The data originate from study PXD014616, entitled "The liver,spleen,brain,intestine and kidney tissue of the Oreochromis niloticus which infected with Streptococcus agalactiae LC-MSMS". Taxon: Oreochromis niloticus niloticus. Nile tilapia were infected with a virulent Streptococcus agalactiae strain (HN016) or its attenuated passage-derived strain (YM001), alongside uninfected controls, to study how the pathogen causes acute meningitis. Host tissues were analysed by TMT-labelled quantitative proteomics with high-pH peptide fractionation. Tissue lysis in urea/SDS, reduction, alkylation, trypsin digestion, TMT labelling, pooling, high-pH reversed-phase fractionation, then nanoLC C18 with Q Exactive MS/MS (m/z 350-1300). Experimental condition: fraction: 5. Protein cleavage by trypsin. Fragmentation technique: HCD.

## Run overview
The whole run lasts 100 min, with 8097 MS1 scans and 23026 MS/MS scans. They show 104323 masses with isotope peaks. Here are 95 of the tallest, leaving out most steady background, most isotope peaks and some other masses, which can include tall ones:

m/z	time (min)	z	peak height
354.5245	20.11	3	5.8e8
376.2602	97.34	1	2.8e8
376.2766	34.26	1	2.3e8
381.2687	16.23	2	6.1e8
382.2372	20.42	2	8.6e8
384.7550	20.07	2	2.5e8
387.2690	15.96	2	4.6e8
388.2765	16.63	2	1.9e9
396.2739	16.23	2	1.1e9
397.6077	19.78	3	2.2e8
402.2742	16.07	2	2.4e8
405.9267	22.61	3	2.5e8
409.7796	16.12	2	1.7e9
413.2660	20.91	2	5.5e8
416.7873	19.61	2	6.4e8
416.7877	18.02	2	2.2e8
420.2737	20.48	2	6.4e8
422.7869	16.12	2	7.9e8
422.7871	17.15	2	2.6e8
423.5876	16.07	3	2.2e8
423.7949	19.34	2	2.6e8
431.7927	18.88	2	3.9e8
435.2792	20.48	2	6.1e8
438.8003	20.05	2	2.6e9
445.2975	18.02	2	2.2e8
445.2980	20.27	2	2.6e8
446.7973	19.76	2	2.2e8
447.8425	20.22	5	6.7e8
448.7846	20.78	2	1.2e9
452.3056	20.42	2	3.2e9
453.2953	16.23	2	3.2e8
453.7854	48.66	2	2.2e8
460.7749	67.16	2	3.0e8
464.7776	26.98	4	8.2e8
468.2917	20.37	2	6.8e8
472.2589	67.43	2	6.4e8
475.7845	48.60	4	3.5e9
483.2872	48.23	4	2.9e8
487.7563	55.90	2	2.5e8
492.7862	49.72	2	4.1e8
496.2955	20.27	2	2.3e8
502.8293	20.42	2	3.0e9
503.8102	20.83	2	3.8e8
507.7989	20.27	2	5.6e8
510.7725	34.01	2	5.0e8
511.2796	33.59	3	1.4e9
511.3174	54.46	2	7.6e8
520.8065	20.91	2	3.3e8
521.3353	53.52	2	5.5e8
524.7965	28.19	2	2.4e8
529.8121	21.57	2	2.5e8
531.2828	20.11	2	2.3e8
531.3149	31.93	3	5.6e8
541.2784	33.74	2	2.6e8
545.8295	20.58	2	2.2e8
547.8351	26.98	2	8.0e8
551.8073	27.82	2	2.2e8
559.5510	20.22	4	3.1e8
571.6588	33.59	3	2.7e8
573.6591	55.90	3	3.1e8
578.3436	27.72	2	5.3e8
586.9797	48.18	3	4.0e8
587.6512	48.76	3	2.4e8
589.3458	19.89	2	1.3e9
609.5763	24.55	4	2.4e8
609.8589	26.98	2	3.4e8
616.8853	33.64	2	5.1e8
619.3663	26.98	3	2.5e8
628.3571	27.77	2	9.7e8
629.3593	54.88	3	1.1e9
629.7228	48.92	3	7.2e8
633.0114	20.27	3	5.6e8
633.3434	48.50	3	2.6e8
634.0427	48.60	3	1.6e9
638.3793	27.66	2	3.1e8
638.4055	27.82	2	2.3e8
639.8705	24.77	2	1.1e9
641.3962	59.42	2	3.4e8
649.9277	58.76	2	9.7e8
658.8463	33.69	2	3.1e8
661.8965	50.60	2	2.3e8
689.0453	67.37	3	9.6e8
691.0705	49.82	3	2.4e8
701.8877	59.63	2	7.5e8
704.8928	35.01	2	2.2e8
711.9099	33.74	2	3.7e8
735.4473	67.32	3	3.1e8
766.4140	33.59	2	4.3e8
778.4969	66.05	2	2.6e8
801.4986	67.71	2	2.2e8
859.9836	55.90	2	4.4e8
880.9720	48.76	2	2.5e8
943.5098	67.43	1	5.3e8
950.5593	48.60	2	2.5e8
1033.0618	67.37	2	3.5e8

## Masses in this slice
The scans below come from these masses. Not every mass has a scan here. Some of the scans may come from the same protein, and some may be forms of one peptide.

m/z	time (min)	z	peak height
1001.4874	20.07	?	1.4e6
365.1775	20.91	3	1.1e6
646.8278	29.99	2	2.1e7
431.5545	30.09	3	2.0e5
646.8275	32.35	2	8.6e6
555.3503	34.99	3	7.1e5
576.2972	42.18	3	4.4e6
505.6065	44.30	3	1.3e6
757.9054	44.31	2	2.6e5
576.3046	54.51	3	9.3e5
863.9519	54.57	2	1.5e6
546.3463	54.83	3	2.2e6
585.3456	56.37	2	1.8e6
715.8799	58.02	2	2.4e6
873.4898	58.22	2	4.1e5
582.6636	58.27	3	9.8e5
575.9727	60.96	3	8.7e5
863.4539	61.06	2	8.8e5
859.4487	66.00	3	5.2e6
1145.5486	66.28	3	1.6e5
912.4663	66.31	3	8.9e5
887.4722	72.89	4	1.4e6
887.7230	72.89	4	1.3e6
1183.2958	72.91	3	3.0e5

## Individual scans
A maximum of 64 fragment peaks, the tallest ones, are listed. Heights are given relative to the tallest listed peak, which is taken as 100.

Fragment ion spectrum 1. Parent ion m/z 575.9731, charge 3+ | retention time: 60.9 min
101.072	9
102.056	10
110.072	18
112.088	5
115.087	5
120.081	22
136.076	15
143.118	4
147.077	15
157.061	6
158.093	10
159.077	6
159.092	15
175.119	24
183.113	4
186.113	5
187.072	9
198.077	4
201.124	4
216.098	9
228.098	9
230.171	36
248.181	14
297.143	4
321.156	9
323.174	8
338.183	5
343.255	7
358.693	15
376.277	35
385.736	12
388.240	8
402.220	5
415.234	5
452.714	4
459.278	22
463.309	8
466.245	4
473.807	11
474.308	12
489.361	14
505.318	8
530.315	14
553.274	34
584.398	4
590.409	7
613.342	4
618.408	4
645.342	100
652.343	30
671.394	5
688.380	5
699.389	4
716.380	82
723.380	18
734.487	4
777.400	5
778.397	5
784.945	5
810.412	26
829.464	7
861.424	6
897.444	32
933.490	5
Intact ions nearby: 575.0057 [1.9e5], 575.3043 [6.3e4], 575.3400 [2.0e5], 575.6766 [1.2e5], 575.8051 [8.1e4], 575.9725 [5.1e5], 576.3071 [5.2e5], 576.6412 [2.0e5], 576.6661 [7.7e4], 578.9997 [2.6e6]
Best match: (+229.16)-SAAADALSSAVSQYR, 99%
Source protein: GCN1 activator of EIF2AK4 (GCN1, I3KG97)
Ion assignments:
175.119	y1
338.183	y2
466.245	y3
553.274	y4
652.343	y5
723.380	y6
810.412	y7
897.444	y8
388.240	b2
459.278	b3
530.315	b4
645.342	b5
716.380	b6
829.464	b7
158.093	y1-NH3
321.156	y2-NH3
688.380	a6
159.077	internal SA
183.113	internal LS-H2O
187.072	internal AD
201.124	internal LS
216.098	internal SQ
101.072	immonium Q
112.088	immonium R-NH3
136.076	immonium Y
230.171	whole tag

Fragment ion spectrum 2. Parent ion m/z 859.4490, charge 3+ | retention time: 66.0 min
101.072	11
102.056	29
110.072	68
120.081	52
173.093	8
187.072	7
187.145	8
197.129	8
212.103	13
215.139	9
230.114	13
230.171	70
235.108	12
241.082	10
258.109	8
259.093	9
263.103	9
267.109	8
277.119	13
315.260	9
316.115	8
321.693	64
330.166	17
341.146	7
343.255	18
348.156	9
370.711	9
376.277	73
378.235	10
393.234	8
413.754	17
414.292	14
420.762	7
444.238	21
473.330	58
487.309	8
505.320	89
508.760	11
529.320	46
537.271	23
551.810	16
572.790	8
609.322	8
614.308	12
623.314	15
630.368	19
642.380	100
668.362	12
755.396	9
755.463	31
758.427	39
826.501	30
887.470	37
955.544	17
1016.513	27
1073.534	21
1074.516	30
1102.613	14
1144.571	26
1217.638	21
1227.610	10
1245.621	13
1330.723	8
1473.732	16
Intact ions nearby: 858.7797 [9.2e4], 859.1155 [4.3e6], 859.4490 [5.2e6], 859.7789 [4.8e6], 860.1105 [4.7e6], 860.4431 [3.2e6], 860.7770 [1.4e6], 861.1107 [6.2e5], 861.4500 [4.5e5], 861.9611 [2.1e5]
Best match: (+229.16)-LADTQEEGATLDFEALHEK(+229.16) picked at isotope +1, 99%
Source protein: TAP binding protein (tapasin), tandem duplicate 2 (tapbp.1, I3JNX2)
Ion assignments:
376.277	y1
505.320	y2
642.380	y3
321.693	y3++
755.463	y4
378.235	y4++
826.501	y5
413.754	y5++
955.544	y6
1102.613	y7
551.810	y7++
1217.638	y8
609.322	y8++
1330.723	y9
343.255	b1
414.292	b2
529.320	b3
630.368	b4
758.427	b5
887.470	b6
1016.513	b7
1073.534	b8
1144.571	b9
1245.621	b10
1473.732	b12
487.309	y2-H2O
1227.610	b10-H2O
315.260	a1
173.093	internal AT
187.072	internal AD
187.145	internal TL-CO
197.129	internal TL-H2O
212.103	internal TQ-H2O
215.139	internal TL
230.114	internal TQ
235.108	internal DF-CO
241.082	internal EE-H2O
258.109	internal QE
259.093	internal EE
263.103	internal DF
267.109	internal HE
277.119	internal FE
316.115	internal EEG
330.166	internal TLD
348.156	internal FEA
101.072	immonium Q
102.056	immonium E
110.072	immonium H
120.081	immonium F
230.171	whole tag

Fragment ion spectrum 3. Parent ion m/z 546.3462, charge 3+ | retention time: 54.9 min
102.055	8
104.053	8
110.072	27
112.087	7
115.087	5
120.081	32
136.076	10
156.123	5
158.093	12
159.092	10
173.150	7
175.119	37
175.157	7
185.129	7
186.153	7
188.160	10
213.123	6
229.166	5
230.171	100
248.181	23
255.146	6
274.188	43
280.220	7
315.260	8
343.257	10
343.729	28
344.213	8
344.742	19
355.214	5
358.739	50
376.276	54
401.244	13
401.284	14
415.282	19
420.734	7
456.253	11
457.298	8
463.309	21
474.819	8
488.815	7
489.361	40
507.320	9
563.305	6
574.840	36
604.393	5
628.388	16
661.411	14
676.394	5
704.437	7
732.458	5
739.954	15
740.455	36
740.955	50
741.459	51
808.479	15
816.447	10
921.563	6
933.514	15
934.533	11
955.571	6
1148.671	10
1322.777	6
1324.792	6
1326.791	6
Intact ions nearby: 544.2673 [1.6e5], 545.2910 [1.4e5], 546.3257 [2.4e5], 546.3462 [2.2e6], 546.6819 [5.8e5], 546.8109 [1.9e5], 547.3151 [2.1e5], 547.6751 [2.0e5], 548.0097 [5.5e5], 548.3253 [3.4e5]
Best match: (+229.16)-K(+229.16)EIFGDLK(+229.16), 99%
Source protein: GCN1 activator of EIF2AK4 (GCN1, I3KG97)
Ion assignments:
376.276	y1
489.361	y2
604.393	y3
661.411	y4
808.479	y5
921.563	y6
358.739	b2++
415.282	b3++
488.815	b4++
1148.671	b6
574.840	b6++
102.055	immonium E
120.081	immonium F
230.171	whole tag

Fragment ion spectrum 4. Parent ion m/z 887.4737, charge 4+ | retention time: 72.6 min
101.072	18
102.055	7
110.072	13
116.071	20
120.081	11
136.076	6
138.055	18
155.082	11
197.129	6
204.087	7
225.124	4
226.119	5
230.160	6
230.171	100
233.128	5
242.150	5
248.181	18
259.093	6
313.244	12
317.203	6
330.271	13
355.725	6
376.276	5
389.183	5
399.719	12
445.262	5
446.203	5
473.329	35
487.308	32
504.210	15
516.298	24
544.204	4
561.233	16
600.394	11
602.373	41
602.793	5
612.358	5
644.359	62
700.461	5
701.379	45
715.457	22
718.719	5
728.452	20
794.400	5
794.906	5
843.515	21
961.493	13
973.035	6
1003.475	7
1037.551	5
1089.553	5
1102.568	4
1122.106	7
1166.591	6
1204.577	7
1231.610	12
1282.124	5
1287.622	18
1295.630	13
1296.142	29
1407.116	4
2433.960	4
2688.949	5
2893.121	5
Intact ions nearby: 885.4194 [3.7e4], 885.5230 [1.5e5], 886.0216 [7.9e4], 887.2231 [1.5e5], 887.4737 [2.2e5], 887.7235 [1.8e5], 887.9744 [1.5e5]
Best match: (+229.16)-SQAQGPYQDVGNIK(+229.16)EEEEEIQLEK(+229.16)P picked at isotope +1, 99%
Source protein: CD79a molecule, immunoglobulin-associated alpha (cd79a, A0A669F7C5)
Ion assignments:
116.071	y1
473.329	y2
602.373	y3
715.457	y4
843.515	y5
1122.106	y15++
317.203	b1
445.262	b2
516.298	b3
644.359	b4
701.379	b5
961.493	b7
1089.553	b8
1204.577	b9
973.035	b14++
1037.551	b15++
1166.591	b17++
1295.630	b19++
155.082	internal GP
242.150	internal IQ
259.093	internal EE
389.183	internal PYQ
446.203	internal QGPY
487.308	internal K(+229.16)E
504.210	internal PYQD
600.394	internal IK(+229.16)E
728.452	internal QLEK(+229.16)
101.072	immonium Q
102.055	immonium E
136.076	immonium Y
230.171	whole tag
1296.142	b19++ iso1

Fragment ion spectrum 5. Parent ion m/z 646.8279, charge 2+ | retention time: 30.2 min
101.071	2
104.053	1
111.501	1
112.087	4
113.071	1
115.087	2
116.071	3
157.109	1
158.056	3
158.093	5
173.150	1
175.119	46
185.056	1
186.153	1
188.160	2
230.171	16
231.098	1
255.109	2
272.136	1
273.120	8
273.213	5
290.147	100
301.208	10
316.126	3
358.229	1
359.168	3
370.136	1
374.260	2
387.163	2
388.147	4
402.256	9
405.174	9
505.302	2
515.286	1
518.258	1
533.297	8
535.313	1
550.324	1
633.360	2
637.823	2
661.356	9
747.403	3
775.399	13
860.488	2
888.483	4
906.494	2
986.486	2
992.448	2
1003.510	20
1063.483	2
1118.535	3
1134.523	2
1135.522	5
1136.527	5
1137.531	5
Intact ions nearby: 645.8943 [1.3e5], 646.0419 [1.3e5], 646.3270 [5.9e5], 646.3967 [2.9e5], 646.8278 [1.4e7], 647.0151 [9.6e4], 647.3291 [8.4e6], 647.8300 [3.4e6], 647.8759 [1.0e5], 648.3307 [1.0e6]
Best match: (+229.16)-ATMQDLNDR, 99%
Source protein: Keratin 99 (LOC100708013, I3KRD2) (or a close relative)
Ion assignments:
175.119	y1
290.147	y2
992.448	y8
301.208	b1
402.256	b2
533.297	b3
661.356	b4
1003.510	b7
1118.535	b8
157.109	y1-H2O
158.093	y1-NH3
272.136	y2-H2O
273.120	y2-NH3
387.163	y3-NH3
515.286	b3-H2O
986.486	b7-NH3
273.213	a1
374.260	a2
505.302	a3
633.360	a4
637.823	p-H2O++
101.071	immonium Q
104.053	immonium M
112.087	immonium R-NH3
230.171	whole tag

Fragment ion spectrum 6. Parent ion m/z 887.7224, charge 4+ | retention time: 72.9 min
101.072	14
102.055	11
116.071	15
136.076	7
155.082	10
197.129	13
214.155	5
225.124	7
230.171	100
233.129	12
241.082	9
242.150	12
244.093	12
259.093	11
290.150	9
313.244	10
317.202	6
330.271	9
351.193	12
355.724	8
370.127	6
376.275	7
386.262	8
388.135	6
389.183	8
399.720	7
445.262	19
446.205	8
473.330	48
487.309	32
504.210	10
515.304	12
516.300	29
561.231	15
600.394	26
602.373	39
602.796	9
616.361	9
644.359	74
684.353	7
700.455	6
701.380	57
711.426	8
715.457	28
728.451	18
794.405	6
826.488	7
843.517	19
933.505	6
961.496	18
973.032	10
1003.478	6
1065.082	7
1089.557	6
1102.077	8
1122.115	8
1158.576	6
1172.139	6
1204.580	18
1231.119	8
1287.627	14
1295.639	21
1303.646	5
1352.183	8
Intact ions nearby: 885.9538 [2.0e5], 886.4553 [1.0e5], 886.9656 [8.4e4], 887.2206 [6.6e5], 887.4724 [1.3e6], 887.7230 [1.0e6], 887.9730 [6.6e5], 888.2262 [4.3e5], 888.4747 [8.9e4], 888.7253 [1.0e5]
Best match: (+229.16)-SQAQGPYQDVGNIK(+229.16)EEEEEIQLEK(+229.16)P picked at isotope +2, 99%
Source protein: CD79a molecule, immunoglobulin-associated alpha (cd79a, A0A669F7C5)
Ion assignments:
116.071	y1
473.330	y2
602.373	y3
715.457	y4
843.517	y5
1122.115	y15++
317.202	b1
445.262	b2
516.300	b3
644.359	b4
701.380	b5
961.496	b7
1089.557	b8
1204.580	b9
1303.646	b10
973.032	b14++
1102.077	b16++
1231.119	b18++
1295.639	b19++
1352.183	b20++
826.488	y5-NH3
684.353	b5-NH3
616.361	a4
933.505	a7
155.082	internal GP
214.155	internal IQ-CO
241.082	internal EE-H2O
242.150	internal IQ
244.093	internal QD
259.093	internal EE
370.127	internal EEE-H2O
388.135	internal EEE
389.183	internal PYQ
446.205	internal QGPY
487.309	internal K(+229.16)E
504.210	internal PYQD
600.394	internal IK(+229.16)E
728.451	internal QLEK(+229.16)
101.072	immonium Q
102.055	immonium E
136.076	immonium Y
230.171	whole tag

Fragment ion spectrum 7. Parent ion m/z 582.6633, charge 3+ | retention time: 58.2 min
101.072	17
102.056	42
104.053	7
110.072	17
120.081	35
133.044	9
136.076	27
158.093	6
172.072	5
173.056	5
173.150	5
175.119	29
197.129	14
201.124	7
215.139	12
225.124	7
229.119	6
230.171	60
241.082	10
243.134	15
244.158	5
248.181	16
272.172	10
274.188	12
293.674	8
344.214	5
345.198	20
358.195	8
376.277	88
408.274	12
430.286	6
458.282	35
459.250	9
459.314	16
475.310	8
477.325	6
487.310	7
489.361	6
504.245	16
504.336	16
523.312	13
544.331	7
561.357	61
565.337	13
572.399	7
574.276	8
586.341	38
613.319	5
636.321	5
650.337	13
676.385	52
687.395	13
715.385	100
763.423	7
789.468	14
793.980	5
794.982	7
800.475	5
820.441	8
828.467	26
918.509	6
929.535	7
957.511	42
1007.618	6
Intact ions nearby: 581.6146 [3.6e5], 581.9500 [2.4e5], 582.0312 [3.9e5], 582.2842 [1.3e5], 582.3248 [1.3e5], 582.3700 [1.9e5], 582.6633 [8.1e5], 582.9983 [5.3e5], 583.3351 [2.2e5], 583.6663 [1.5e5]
Best match: (+229.16)-DIQELEIDGQK(+229.16), 99%
Source protein: tRNA (cytosine(34)-C(5))-methyltransferase (NSUN2, I3JLN5)
Ion assignments:
376.277	y1
504.336	y2
561.357	y3
676.385	y4
789.468	y5
918.509	y6
345.198	b1
458.282	b2
586.341	b3
715.385	b4
828.467	b5
957.511	b6
487.310	y2-NH3
244.158	y2-NH3++
544.331	y3-NH3
430.286	a2
800.475	a5
173.056	internal DG
201.124	internal ID-CO
215.139	internal EL-CO
225.124	internal EL-H2O
229.119	internal ID
243.134	internal EL
101.072	immonium Q
102.056	immonium E
230.171	whole tag

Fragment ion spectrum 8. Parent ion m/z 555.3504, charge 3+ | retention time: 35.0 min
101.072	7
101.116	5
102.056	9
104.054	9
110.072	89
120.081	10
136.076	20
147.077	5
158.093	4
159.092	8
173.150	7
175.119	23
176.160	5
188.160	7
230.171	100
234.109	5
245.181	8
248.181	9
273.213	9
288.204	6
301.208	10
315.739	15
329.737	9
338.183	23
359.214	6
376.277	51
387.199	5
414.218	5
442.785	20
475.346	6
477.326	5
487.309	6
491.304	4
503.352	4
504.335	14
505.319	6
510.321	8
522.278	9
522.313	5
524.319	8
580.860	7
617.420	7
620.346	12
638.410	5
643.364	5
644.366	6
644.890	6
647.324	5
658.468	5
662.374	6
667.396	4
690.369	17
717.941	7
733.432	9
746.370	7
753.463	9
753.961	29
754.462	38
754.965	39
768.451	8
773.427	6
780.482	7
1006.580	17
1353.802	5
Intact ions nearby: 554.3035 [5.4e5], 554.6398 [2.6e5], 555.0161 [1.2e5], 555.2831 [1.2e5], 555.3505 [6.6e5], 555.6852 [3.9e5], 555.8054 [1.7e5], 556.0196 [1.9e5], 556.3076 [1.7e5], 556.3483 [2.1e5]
Best match: (+229.16)-AK(+229.16)PEYIQK(+229.16), 99%
Source protein: Nucleolar GTP-binding protein 2 (gnl2, I3KHB4)
Ion assignments:
376.277	y1
504.335	y2
617.420	y3
780.482	y4
1006.580	y6
301.208	b1
658.468	b2
329.737	b2++
442.785	b4++
524.319	b5++
580.860	b6++
644.890	b7++
487.309	y2-NH3
273.213	a1
101.072	immonium Q
102.056	immonium E
136.076	immonium Y
230.171	whole tag

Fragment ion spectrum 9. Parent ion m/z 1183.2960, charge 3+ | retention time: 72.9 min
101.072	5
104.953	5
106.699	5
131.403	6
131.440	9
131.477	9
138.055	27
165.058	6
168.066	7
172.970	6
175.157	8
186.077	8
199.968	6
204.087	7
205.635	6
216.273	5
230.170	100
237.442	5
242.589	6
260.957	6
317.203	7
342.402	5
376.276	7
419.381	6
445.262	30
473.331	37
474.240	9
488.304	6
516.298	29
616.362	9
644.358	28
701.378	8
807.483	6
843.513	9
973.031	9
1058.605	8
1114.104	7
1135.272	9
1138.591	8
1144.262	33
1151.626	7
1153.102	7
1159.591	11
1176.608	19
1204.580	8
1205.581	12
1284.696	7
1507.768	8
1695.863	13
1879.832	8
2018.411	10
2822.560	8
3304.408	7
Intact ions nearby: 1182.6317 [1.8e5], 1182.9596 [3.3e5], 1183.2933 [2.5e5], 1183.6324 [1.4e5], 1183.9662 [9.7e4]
Best match: (+229.16)-SQAQGPYQDVGNIK(+229.16)EEEEEIQLEK(+229.16)P picked at isotope +2, 90%
Source protein: CD79a molecule, immunoglobulin-associated alpha (cd79a, A0A669F7C5)
Ion assignments:
473.331	y2
843.513	y5
317.203	b1
445.262	b2
516.298	b3
644.358	b4
701.378	b5
1204.580	b9
973.031	b14++
488.304	a3
616.362	a4
101.072	immonium Q
230.170	whole tag
1205.581	b9 iso1

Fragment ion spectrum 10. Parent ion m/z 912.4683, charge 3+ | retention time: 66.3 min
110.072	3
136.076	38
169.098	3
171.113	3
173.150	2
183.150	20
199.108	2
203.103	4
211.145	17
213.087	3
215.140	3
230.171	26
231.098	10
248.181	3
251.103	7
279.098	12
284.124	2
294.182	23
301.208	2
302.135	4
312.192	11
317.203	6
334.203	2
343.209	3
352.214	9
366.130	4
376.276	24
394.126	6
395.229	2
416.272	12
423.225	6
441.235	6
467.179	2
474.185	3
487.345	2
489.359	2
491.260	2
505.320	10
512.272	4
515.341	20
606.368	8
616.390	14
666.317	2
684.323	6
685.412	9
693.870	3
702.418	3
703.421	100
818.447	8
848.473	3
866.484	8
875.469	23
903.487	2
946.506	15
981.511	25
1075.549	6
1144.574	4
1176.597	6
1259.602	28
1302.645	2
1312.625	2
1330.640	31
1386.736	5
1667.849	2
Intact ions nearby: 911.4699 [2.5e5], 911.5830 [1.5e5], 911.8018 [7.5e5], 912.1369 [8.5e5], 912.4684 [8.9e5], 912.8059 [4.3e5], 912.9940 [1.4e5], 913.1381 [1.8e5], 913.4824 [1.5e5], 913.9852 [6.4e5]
Best match: unassigned

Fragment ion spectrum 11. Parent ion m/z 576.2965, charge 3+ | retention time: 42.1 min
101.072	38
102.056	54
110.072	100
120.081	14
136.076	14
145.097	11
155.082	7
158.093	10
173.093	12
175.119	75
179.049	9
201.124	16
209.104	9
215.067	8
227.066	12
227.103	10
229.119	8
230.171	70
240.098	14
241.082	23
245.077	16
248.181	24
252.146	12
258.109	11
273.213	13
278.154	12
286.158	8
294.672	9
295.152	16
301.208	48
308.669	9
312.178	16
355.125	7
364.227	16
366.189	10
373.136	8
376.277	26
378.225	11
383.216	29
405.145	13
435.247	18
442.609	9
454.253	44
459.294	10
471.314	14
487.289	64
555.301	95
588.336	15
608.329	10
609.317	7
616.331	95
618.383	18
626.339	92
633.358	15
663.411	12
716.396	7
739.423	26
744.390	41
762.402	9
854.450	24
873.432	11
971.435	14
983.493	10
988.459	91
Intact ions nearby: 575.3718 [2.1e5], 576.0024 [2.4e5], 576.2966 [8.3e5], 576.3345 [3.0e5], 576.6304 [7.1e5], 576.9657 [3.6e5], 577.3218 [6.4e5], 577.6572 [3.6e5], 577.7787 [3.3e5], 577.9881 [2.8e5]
Best match: (+229.16)-AWEQEDLATAAHR, 99%
Source protein: GCN1 activator of EIF2AK4 (GCN1, I3KG97)
Ion assignments:
175.119	y1
312.178	y2
383.216	y3
454.253	y4
555.301	y5
278.154	y5++
626.339	y6
739.423	y7
854.450	y8
983.493	y9
301.208	b1
487.289	b2
616.331	b3
744.390	b4
873.432	b5
988.459	b6
158.093	y1-NH3
295.152	y2-NH3
366.189	y3-NH3
608.329	y6-H2O
609.317	y6-NH3
971.435	b6-NH3
273.213	a1
459.294	a2
588.336	a3
716.396	a4
145.097	internal AT-CO
155.082	internal AT-H2O
173.093	internal AT
201.124	internal DL-CO
209.104	internal AH
227.066	internal ED-H2O
229.119	internal DL
240.098	internal EQ-H2O
245.077	internal ED
258.109	internal EQ
355.125	internal QED-H2O
373.136	internal QED
101.072	immonium Q
102.056	immonium E
110.072	immonium H
230.171	whole tag

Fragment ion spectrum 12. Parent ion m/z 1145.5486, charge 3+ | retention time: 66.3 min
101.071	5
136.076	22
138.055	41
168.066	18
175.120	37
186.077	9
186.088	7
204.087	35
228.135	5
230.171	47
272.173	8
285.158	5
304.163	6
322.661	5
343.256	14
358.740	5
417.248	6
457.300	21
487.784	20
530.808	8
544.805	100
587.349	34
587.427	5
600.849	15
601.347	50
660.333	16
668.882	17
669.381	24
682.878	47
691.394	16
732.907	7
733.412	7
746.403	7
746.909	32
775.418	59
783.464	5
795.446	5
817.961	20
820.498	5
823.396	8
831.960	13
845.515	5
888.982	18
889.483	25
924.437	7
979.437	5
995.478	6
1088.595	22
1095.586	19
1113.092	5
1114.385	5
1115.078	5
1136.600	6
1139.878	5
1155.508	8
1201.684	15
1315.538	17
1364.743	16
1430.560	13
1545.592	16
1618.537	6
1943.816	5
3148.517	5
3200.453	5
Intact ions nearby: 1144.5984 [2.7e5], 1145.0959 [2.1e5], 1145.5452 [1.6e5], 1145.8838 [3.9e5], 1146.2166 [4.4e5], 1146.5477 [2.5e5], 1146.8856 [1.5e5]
Best match: (+229.16)-K(+229.16)EEENIYQGLNLDDC(+57.02)C(+57.02)ATYDQIER, 99%
Source protein: CD79a molecule, immunoglobulin-associated alpha (cd79a, A0A669F7C5)
Ion assignments:
175.120	y1
304.163	y2
417.248	y3
660.333	y5
823.396	y6
924.437	y7
995.478	y8
1155.508	y9
1315.538	y10
1430.560	y11
1545.592	y12
587.427	b1
358.740	b2++
845.515	b3
487.784	b4++
1088.595	b5
544.805	b5++
1201.684	b6
601.347	b6++
1364.743	b7
682.878	b7++
746.909	b8++
775.418	b9++
831.960	b10++
888.982	b11++
1139.878	p-NH3+++
186.088	internal QG
228.135	internal NI
285.158	internal GLN
101.071	immonium Q
136.076	immonium Y
230.171	whole tag
889.483	b11++ iso1

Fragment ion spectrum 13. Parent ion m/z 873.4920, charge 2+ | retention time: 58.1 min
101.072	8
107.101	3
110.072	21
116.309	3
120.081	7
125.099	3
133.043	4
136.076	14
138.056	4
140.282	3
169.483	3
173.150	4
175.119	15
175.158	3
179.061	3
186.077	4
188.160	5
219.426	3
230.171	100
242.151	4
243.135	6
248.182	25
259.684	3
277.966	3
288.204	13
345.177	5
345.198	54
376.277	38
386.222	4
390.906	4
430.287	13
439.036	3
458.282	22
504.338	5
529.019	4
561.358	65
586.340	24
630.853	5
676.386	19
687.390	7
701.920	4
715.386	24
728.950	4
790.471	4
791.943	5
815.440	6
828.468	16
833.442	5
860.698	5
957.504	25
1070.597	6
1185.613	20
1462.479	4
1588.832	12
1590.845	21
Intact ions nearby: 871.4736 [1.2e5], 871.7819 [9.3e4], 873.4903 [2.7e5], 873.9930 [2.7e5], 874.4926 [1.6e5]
The same neutral mass as scan 7, at another charge and at about the same time. The peaks in common include that scan's b3, b4, b5, b6, y1, y2, y3 and y4.
Best match: (+229.16)-DIQELEIDGQK(+229.16), 99%
Source protein: tRNA (cytosine(34)-C(5))-methyltransferase (NSUN2, I3JLN5)
Ion assignments:
376.277	y1
504.338	y2
561.358	y3
676.386	y4
345.198	b1
458.282	b2
586.340	b3
715.386	b4
828.468	b5
957.504	b6
1070.597	b7
1185.613	b8
430.287	a2
687.390	a4
242.151	internal IQ
243.135	internal EL
101.072	immonium Q
230.171	whole tag

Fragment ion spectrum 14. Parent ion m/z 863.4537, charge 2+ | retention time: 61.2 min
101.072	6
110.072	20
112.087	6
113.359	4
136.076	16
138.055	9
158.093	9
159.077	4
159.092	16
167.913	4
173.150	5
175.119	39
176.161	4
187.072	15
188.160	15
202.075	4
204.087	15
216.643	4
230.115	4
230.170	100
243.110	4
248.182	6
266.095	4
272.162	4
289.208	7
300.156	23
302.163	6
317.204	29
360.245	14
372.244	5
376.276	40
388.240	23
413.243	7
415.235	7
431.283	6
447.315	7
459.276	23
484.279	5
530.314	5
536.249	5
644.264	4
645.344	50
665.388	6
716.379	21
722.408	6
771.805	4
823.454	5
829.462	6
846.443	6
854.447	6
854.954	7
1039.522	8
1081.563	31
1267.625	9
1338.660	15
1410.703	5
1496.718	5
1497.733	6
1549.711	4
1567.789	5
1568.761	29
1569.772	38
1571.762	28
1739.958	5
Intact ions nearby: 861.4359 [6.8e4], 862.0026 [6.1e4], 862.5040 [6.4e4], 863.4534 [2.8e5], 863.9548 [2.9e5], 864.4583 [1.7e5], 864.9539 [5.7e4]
The same neutral mass as scan 1, at another charge and at about the same time. The peaks in common include scan 1's b2, b3, b4, b5, b6, b7 and y1.
Best match: (+229.16)-SAAADALSSAVSQYR, 99%
Source protein: GCN1 activator of EIF2AK4 (GCN1, I3KG97)
Ion assignments:
175.119	y1
1081.563	y10
1267.625	y12
1338.660	y13
317.204	b1
388.240	b2
459.276	b3
530.314	b4
645.344	b5
716.379	b6
829.462	b7
158.093	y1-NH3
536.249	y4-NH3
289.208	a1
360.245	a2
431.283	a3
854.447	p-H2O++
272.162	internal ALS
300.156	internal DAL
101.072	immonium Q
112.087	immonium R-NH3
136.076	immonium Y
230.170	whole tag
854.954	p-H2O++ iso1

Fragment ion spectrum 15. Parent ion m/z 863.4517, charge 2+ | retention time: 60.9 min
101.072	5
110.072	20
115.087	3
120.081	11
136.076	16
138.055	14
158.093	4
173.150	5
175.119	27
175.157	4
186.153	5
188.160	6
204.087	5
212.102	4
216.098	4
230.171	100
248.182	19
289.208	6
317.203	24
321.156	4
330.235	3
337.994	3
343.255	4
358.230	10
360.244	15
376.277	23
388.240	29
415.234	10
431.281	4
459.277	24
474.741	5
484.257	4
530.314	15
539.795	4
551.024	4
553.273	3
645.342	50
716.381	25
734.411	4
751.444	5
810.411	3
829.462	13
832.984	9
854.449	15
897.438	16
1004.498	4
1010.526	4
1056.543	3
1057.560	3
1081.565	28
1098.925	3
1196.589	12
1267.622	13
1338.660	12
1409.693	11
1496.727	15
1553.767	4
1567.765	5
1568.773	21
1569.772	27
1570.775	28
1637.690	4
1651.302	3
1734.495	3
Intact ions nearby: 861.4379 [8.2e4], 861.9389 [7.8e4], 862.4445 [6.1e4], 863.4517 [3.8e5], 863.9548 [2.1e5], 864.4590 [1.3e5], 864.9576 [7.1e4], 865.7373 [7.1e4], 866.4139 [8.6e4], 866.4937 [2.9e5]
The same precursor as scan 14 and at about the same time. The peaks in common include that scan's b4, b5, b6, b7, y1, y10, y12 and y13.
Best match: (+229.16)-SAAADALSSAVSQYR, 99%
Source protein: GCN1 activator of EIF2AK4 (GCN1, I3KG97)
Ion assignments:
175.119	y1
553.273	y4
810.411	y7
897.438	y8
1010.526	y9
1081.565	y10
1196.589	y11
1267.622	y12
1338.660	y13
1409.693	y14
317.203	b1
388.240	b2
459.277	b3
530.314	b4
645.342	b5
716.381	b6
829.462	b7
158.093	y1-NH3
321.156	y2-NH3
1056.543	b10-H2O
289.208	a1
360.244	a2
431.281	a3
854.449	p-H2O++
216.098	internal SQ
101.072	immonium Q
136.076	immonium Y
230.171	whole tag

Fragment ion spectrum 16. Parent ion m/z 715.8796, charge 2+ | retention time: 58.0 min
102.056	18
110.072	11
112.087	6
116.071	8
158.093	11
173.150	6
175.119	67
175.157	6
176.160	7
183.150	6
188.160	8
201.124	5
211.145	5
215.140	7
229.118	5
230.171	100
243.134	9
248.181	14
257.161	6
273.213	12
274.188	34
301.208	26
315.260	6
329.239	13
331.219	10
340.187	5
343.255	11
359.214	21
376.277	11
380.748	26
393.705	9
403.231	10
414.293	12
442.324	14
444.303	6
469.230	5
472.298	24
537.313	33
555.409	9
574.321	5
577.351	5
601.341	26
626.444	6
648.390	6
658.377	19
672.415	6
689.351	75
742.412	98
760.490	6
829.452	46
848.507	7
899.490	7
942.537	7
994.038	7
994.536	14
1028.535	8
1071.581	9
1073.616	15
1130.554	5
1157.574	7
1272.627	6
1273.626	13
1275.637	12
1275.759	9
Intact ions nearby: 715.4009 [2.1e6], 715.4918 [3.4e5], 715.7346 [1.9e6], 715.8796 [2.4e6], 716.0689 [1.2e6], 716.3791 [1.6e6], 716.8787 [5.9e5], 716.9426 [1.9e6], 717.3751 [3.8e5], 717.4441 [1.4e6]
Best match: (+229.16)-ALC(+57.02)DPLEEVR, 99%
Source protein: GCN1 activator of EIF2AK4 (GCN1, I3KG97)
Ion assignments:
175.119	y1
274.188	y2
403.231	y3
742.412	y6
1130.554	y9
301.208	b1
414.293	b2
574.321	b3
689.351	b4
899.490	b6
1028.535	b7
1157.574	b8
158.093	y1-NH3
257.161	y2-NH3
273.213	a1
340.187	internal PLE
469.230	internal PLEE
102.056	immonium E
112.087	immonium R-NH3
230.171	whole tag

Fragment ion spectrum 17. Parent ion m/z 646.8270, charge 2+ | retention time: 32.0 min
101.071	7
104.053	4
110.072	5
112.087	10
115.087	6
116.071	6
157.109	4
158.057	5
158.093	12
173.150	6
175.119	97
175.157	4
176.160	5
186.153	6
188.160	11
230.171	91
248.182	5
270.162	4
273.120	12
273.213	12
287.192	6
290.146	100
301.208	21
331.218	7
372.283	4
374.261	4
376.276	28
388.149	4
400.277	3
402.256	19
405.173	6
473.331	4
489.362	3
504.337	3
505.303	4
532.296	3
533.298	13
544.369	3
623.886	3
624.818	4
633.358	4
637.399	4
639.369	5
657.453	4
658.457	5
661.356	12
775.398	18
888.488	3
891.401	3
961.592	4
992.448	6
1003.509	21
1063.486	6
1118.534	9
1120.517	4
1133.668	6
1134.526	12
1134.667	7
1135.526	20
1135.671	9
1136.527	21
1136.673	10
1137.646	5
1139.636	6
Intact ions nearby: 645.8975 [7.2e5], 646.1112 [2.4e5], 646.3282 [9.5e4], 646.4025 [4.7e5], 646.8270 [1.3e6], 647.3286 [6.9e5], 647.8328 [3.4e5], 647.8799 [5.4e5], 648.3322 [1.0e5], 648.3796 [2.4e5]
Same precursor as scan 5, but 2 min later. Recurring here: scan 5's b2, b3, b4, b7, b8, y1, y2 and y8.
Best match: (+229.16)-ATMQDLNDR, 98%
Source protein: Keratin 99 (LOC100708013, I3KRD2) (or a close relative)
Ion assignments:
175.119	y1
290.146	y2
891.401	y7
992.448	y8
301.208	b1
402.256	b2
533.298	b3
661.356	b4
1003.509	b7
1118.534	b8
157.109	y1-H2O
158.093	y1-NH3
273.120	y2-NH3
273.213	a1
374.261	a2
505.303	a3
633.358	a4
101.071	immonium Q
104.053	immonium M
112.087	immonium R-NH3
230.171	whole tag

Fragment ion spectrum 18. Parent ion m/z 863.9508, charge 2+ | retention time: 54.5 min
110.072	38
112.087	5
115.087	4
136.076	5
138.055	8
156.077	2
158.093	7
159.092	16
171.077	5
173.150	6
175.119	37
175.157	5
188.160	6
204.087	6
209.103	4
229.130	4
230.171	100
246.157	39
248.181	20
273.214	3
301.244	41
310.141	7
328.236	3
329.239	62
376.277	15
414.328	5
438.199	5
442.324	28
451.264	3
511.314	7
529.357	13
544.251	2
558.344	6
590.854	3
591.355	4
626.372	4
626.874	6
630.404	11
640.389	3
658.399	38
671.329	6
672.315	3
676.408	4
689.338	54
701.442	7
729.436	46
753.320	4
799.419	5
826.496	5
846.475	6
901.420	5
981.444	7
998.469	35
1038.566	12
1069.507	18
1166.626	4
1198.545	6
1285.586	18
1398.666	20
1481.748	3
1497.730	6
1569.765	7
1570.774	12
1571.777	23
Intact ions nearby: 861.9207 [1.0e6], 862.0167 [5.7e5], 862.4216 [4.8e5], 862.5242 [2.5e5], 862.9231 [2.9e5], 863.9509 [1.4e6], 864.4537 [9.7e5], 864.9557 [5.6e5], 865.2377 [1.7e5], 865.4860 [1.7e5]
Best match: (+229.16)-VISEAPPDQWEAR, 99%
Source protein: GCN1 activator of EIF2AK4 (GCN1, I3KG97)
Ion assignments:
175.119	y1
246.157	y2
689.338	y5
901.420	y7
998.469	y8
1069.507	y9
1198.545	y10
1285.586	y11
1398.666	y12
329.239	b1
442.324	b2
529.357	b3
658.399	b4
729.436	b5
826.496	b6
1038.566	b8
1166.626	b9
1481.748	b11
158.093	y1-NH3
229.130	y2-NH3
544.251	y4-NH3
671.329	y5-H2O
672.315	y5-NH3
981.444	y8-NH3
640.389	b4-H2O
301.244	a1
414.328	a2
630.404	a4
701.442	a5
310.141	internal PPD
438.199	internal PPDQ
753.320	internal PPDQWE
112.087	immonium R-NH3
159.092	immonium W
230.171	whole tag

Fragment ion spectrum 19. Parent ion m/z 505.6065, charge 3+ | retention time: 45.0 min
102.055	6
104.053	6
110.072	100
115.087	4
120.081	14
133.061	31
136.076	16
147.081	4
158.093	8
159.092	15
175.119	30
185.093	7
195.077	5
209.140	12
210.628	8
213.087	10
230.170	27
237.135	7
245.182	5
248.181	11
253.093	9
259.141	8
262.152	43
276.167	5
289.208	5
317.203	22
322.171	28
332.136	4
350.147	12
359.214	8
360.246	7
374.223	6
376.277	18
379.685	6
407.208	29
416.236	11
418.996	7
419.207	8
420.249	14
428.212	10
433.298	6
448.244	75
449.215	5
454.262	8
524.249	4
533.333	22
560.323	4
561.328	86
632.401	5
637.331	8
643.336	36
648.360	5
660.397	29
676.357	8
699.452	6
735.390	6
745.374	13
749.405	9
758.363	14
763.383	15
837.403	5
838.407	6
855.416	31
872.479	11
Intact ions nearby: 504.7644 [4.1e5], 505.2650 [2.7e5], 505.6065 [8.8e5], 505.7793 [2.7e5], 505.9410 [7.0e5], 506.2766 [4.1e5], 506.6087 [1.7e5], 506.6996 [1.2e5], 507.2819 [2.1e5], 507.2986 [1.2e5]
Best match: (+229.16)-SMLVPDHVMTR, 99%
Source protein: GTP:AMP phosphotransferase AK3, mitochondrial (AK4, I3JQB8)
Ion assignments:
175.119	y1
276.167	y2
407.208	y3
643.336	y5
322.171	y5++
758.363	y6
379.685	y6++
855.416	y7
428.212	y7++
317.203	b1
448.244	b2
561.328	b3
660.397	b4
872.479	b6
158.093	y1-NH3
259.141	y2-NH3
837.403	y7-H2O
419.207	y7-H2O++
289.208	a1
420.249	a2
533.333	a3
632.401	a4
185.093	internal PD-CO
209.140	internal HV-CO
213.087	internal PD
237.135	internal HV
253.093	internal DH
350.147	internal PDH
449.215	internal VPDH
104.053	immonium M
110.072	immonium H
230.170	whole tag

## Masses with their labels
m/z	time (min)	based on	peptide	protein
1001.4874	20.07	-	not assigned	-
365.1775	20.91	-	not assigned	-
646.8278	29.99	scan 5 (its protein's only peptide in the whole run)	(+229.16)-ATMQDLNDR	Keratin 99 (I3KRD2) (or a close relative) (rests on one peptide)
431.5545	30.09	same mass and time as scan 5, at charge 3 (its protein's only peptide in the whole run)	(+229.16)-ATMQDLNDR	Keratin 99 (I3KRD2) (or a close relative) (rests on one peptide)
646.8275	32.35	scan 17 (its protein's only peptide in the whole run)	(+229.16)-ATMQDLNDR	Keratin 99 (I3KRD2) (or a close relative) (rests on one peptide)
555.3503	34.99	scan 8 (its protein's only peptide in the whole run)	(+229.16)-AK(+229.16)PEYIQK(+229.16)	gnl2 (rests on one peptide)
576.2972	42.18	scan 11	(+229.16)-AWEQEDLATAAHR	GCN1
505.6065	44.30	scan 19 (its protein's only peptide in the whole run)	(+229.16)-SMLVPDHVMTR	AK4 (rests on one peptide)
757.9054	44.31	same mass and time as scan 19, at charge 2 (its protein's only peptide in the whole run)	(+229.16)-SMLVPDHVMTR	AK4 (rests on one peptide)
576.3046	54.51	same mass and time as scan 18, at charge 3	(+229.16)-VISEAPPDQWEAR	GCN1
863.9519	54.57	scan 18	(+229.16)-VISEAPPDQWEAR	GCN1
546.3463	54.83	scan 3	(+229.16)-K(+229.16)EIFGDLK(+229.16)	GCN1
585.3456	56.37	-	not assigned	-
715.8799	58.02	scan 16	(+229.16)-ALC(+57.02)DPLEEVR	GCN1
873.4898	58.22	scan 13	(+229.16)-DIQELEIDGQK(+229.16)	NSUN2
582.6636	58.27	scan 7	(+229.16)-DIQELEIDGQK(+229.16)	NSUN2
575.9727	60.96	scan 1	(+229.16)-SAAADALSSAVSQYR	GCN1
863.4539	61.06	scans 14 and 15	(+229.16)-SAAADALSSAVSQYR	GCN1
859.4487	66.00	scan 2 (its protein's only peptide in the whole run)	(+229.16)-LADTQEEGATLDFEALHEK(+229.16) picked at isotope +1	tapbp.1 (rests on one peptide)
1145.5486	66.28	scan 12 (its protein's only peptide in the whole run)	(+229.16)-K(+229.16)EEENIYQGLNLDDC(+57.02)C(+57.02)ATYDQIER	cd79a (rests on one peptide)
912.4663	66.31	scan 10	not assigned	-
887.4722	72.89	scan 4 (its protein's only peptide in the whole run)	(+229.16)-SQAQGPYQDVGNIK(+229.16)EEEEEIQLEK(+229.16)P picked at isotope +1	cd79a (rests on one peptide)
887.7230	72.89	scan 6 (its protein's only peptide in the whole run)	(+229.16)-SQAQGPYQDVGNIK(+229.16)EEEEEIQLEK(+229.16)P picked at isotope +2	cd79a (rests on one peptide)
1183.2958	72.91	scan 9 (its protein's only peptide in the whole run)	(+229.16)-SQAQGPYQDVGNIK(+229.16)EEEEEIQLEK(+229.16)P picked at isotope +2	cd79a (rests on one peptide)

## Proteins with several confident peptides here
- Scans 1, 3, 11, 14, 15, 16 and 18: 5 peptides of GCN1 activator of EIF2AK4 (GCN1, I3KG97). These scans cover residues 27-34, 936-948, 1169-1183, 1214-1226 and 2005-2014 of its 2654 residues.
- Scans 4, 6, 9 and 12: 2 peptides of CD79a molecule, immunoglobulin-associated alpha (cd79a, A0A669F7C5). These scans cover residues 183-231 of its 231 residues.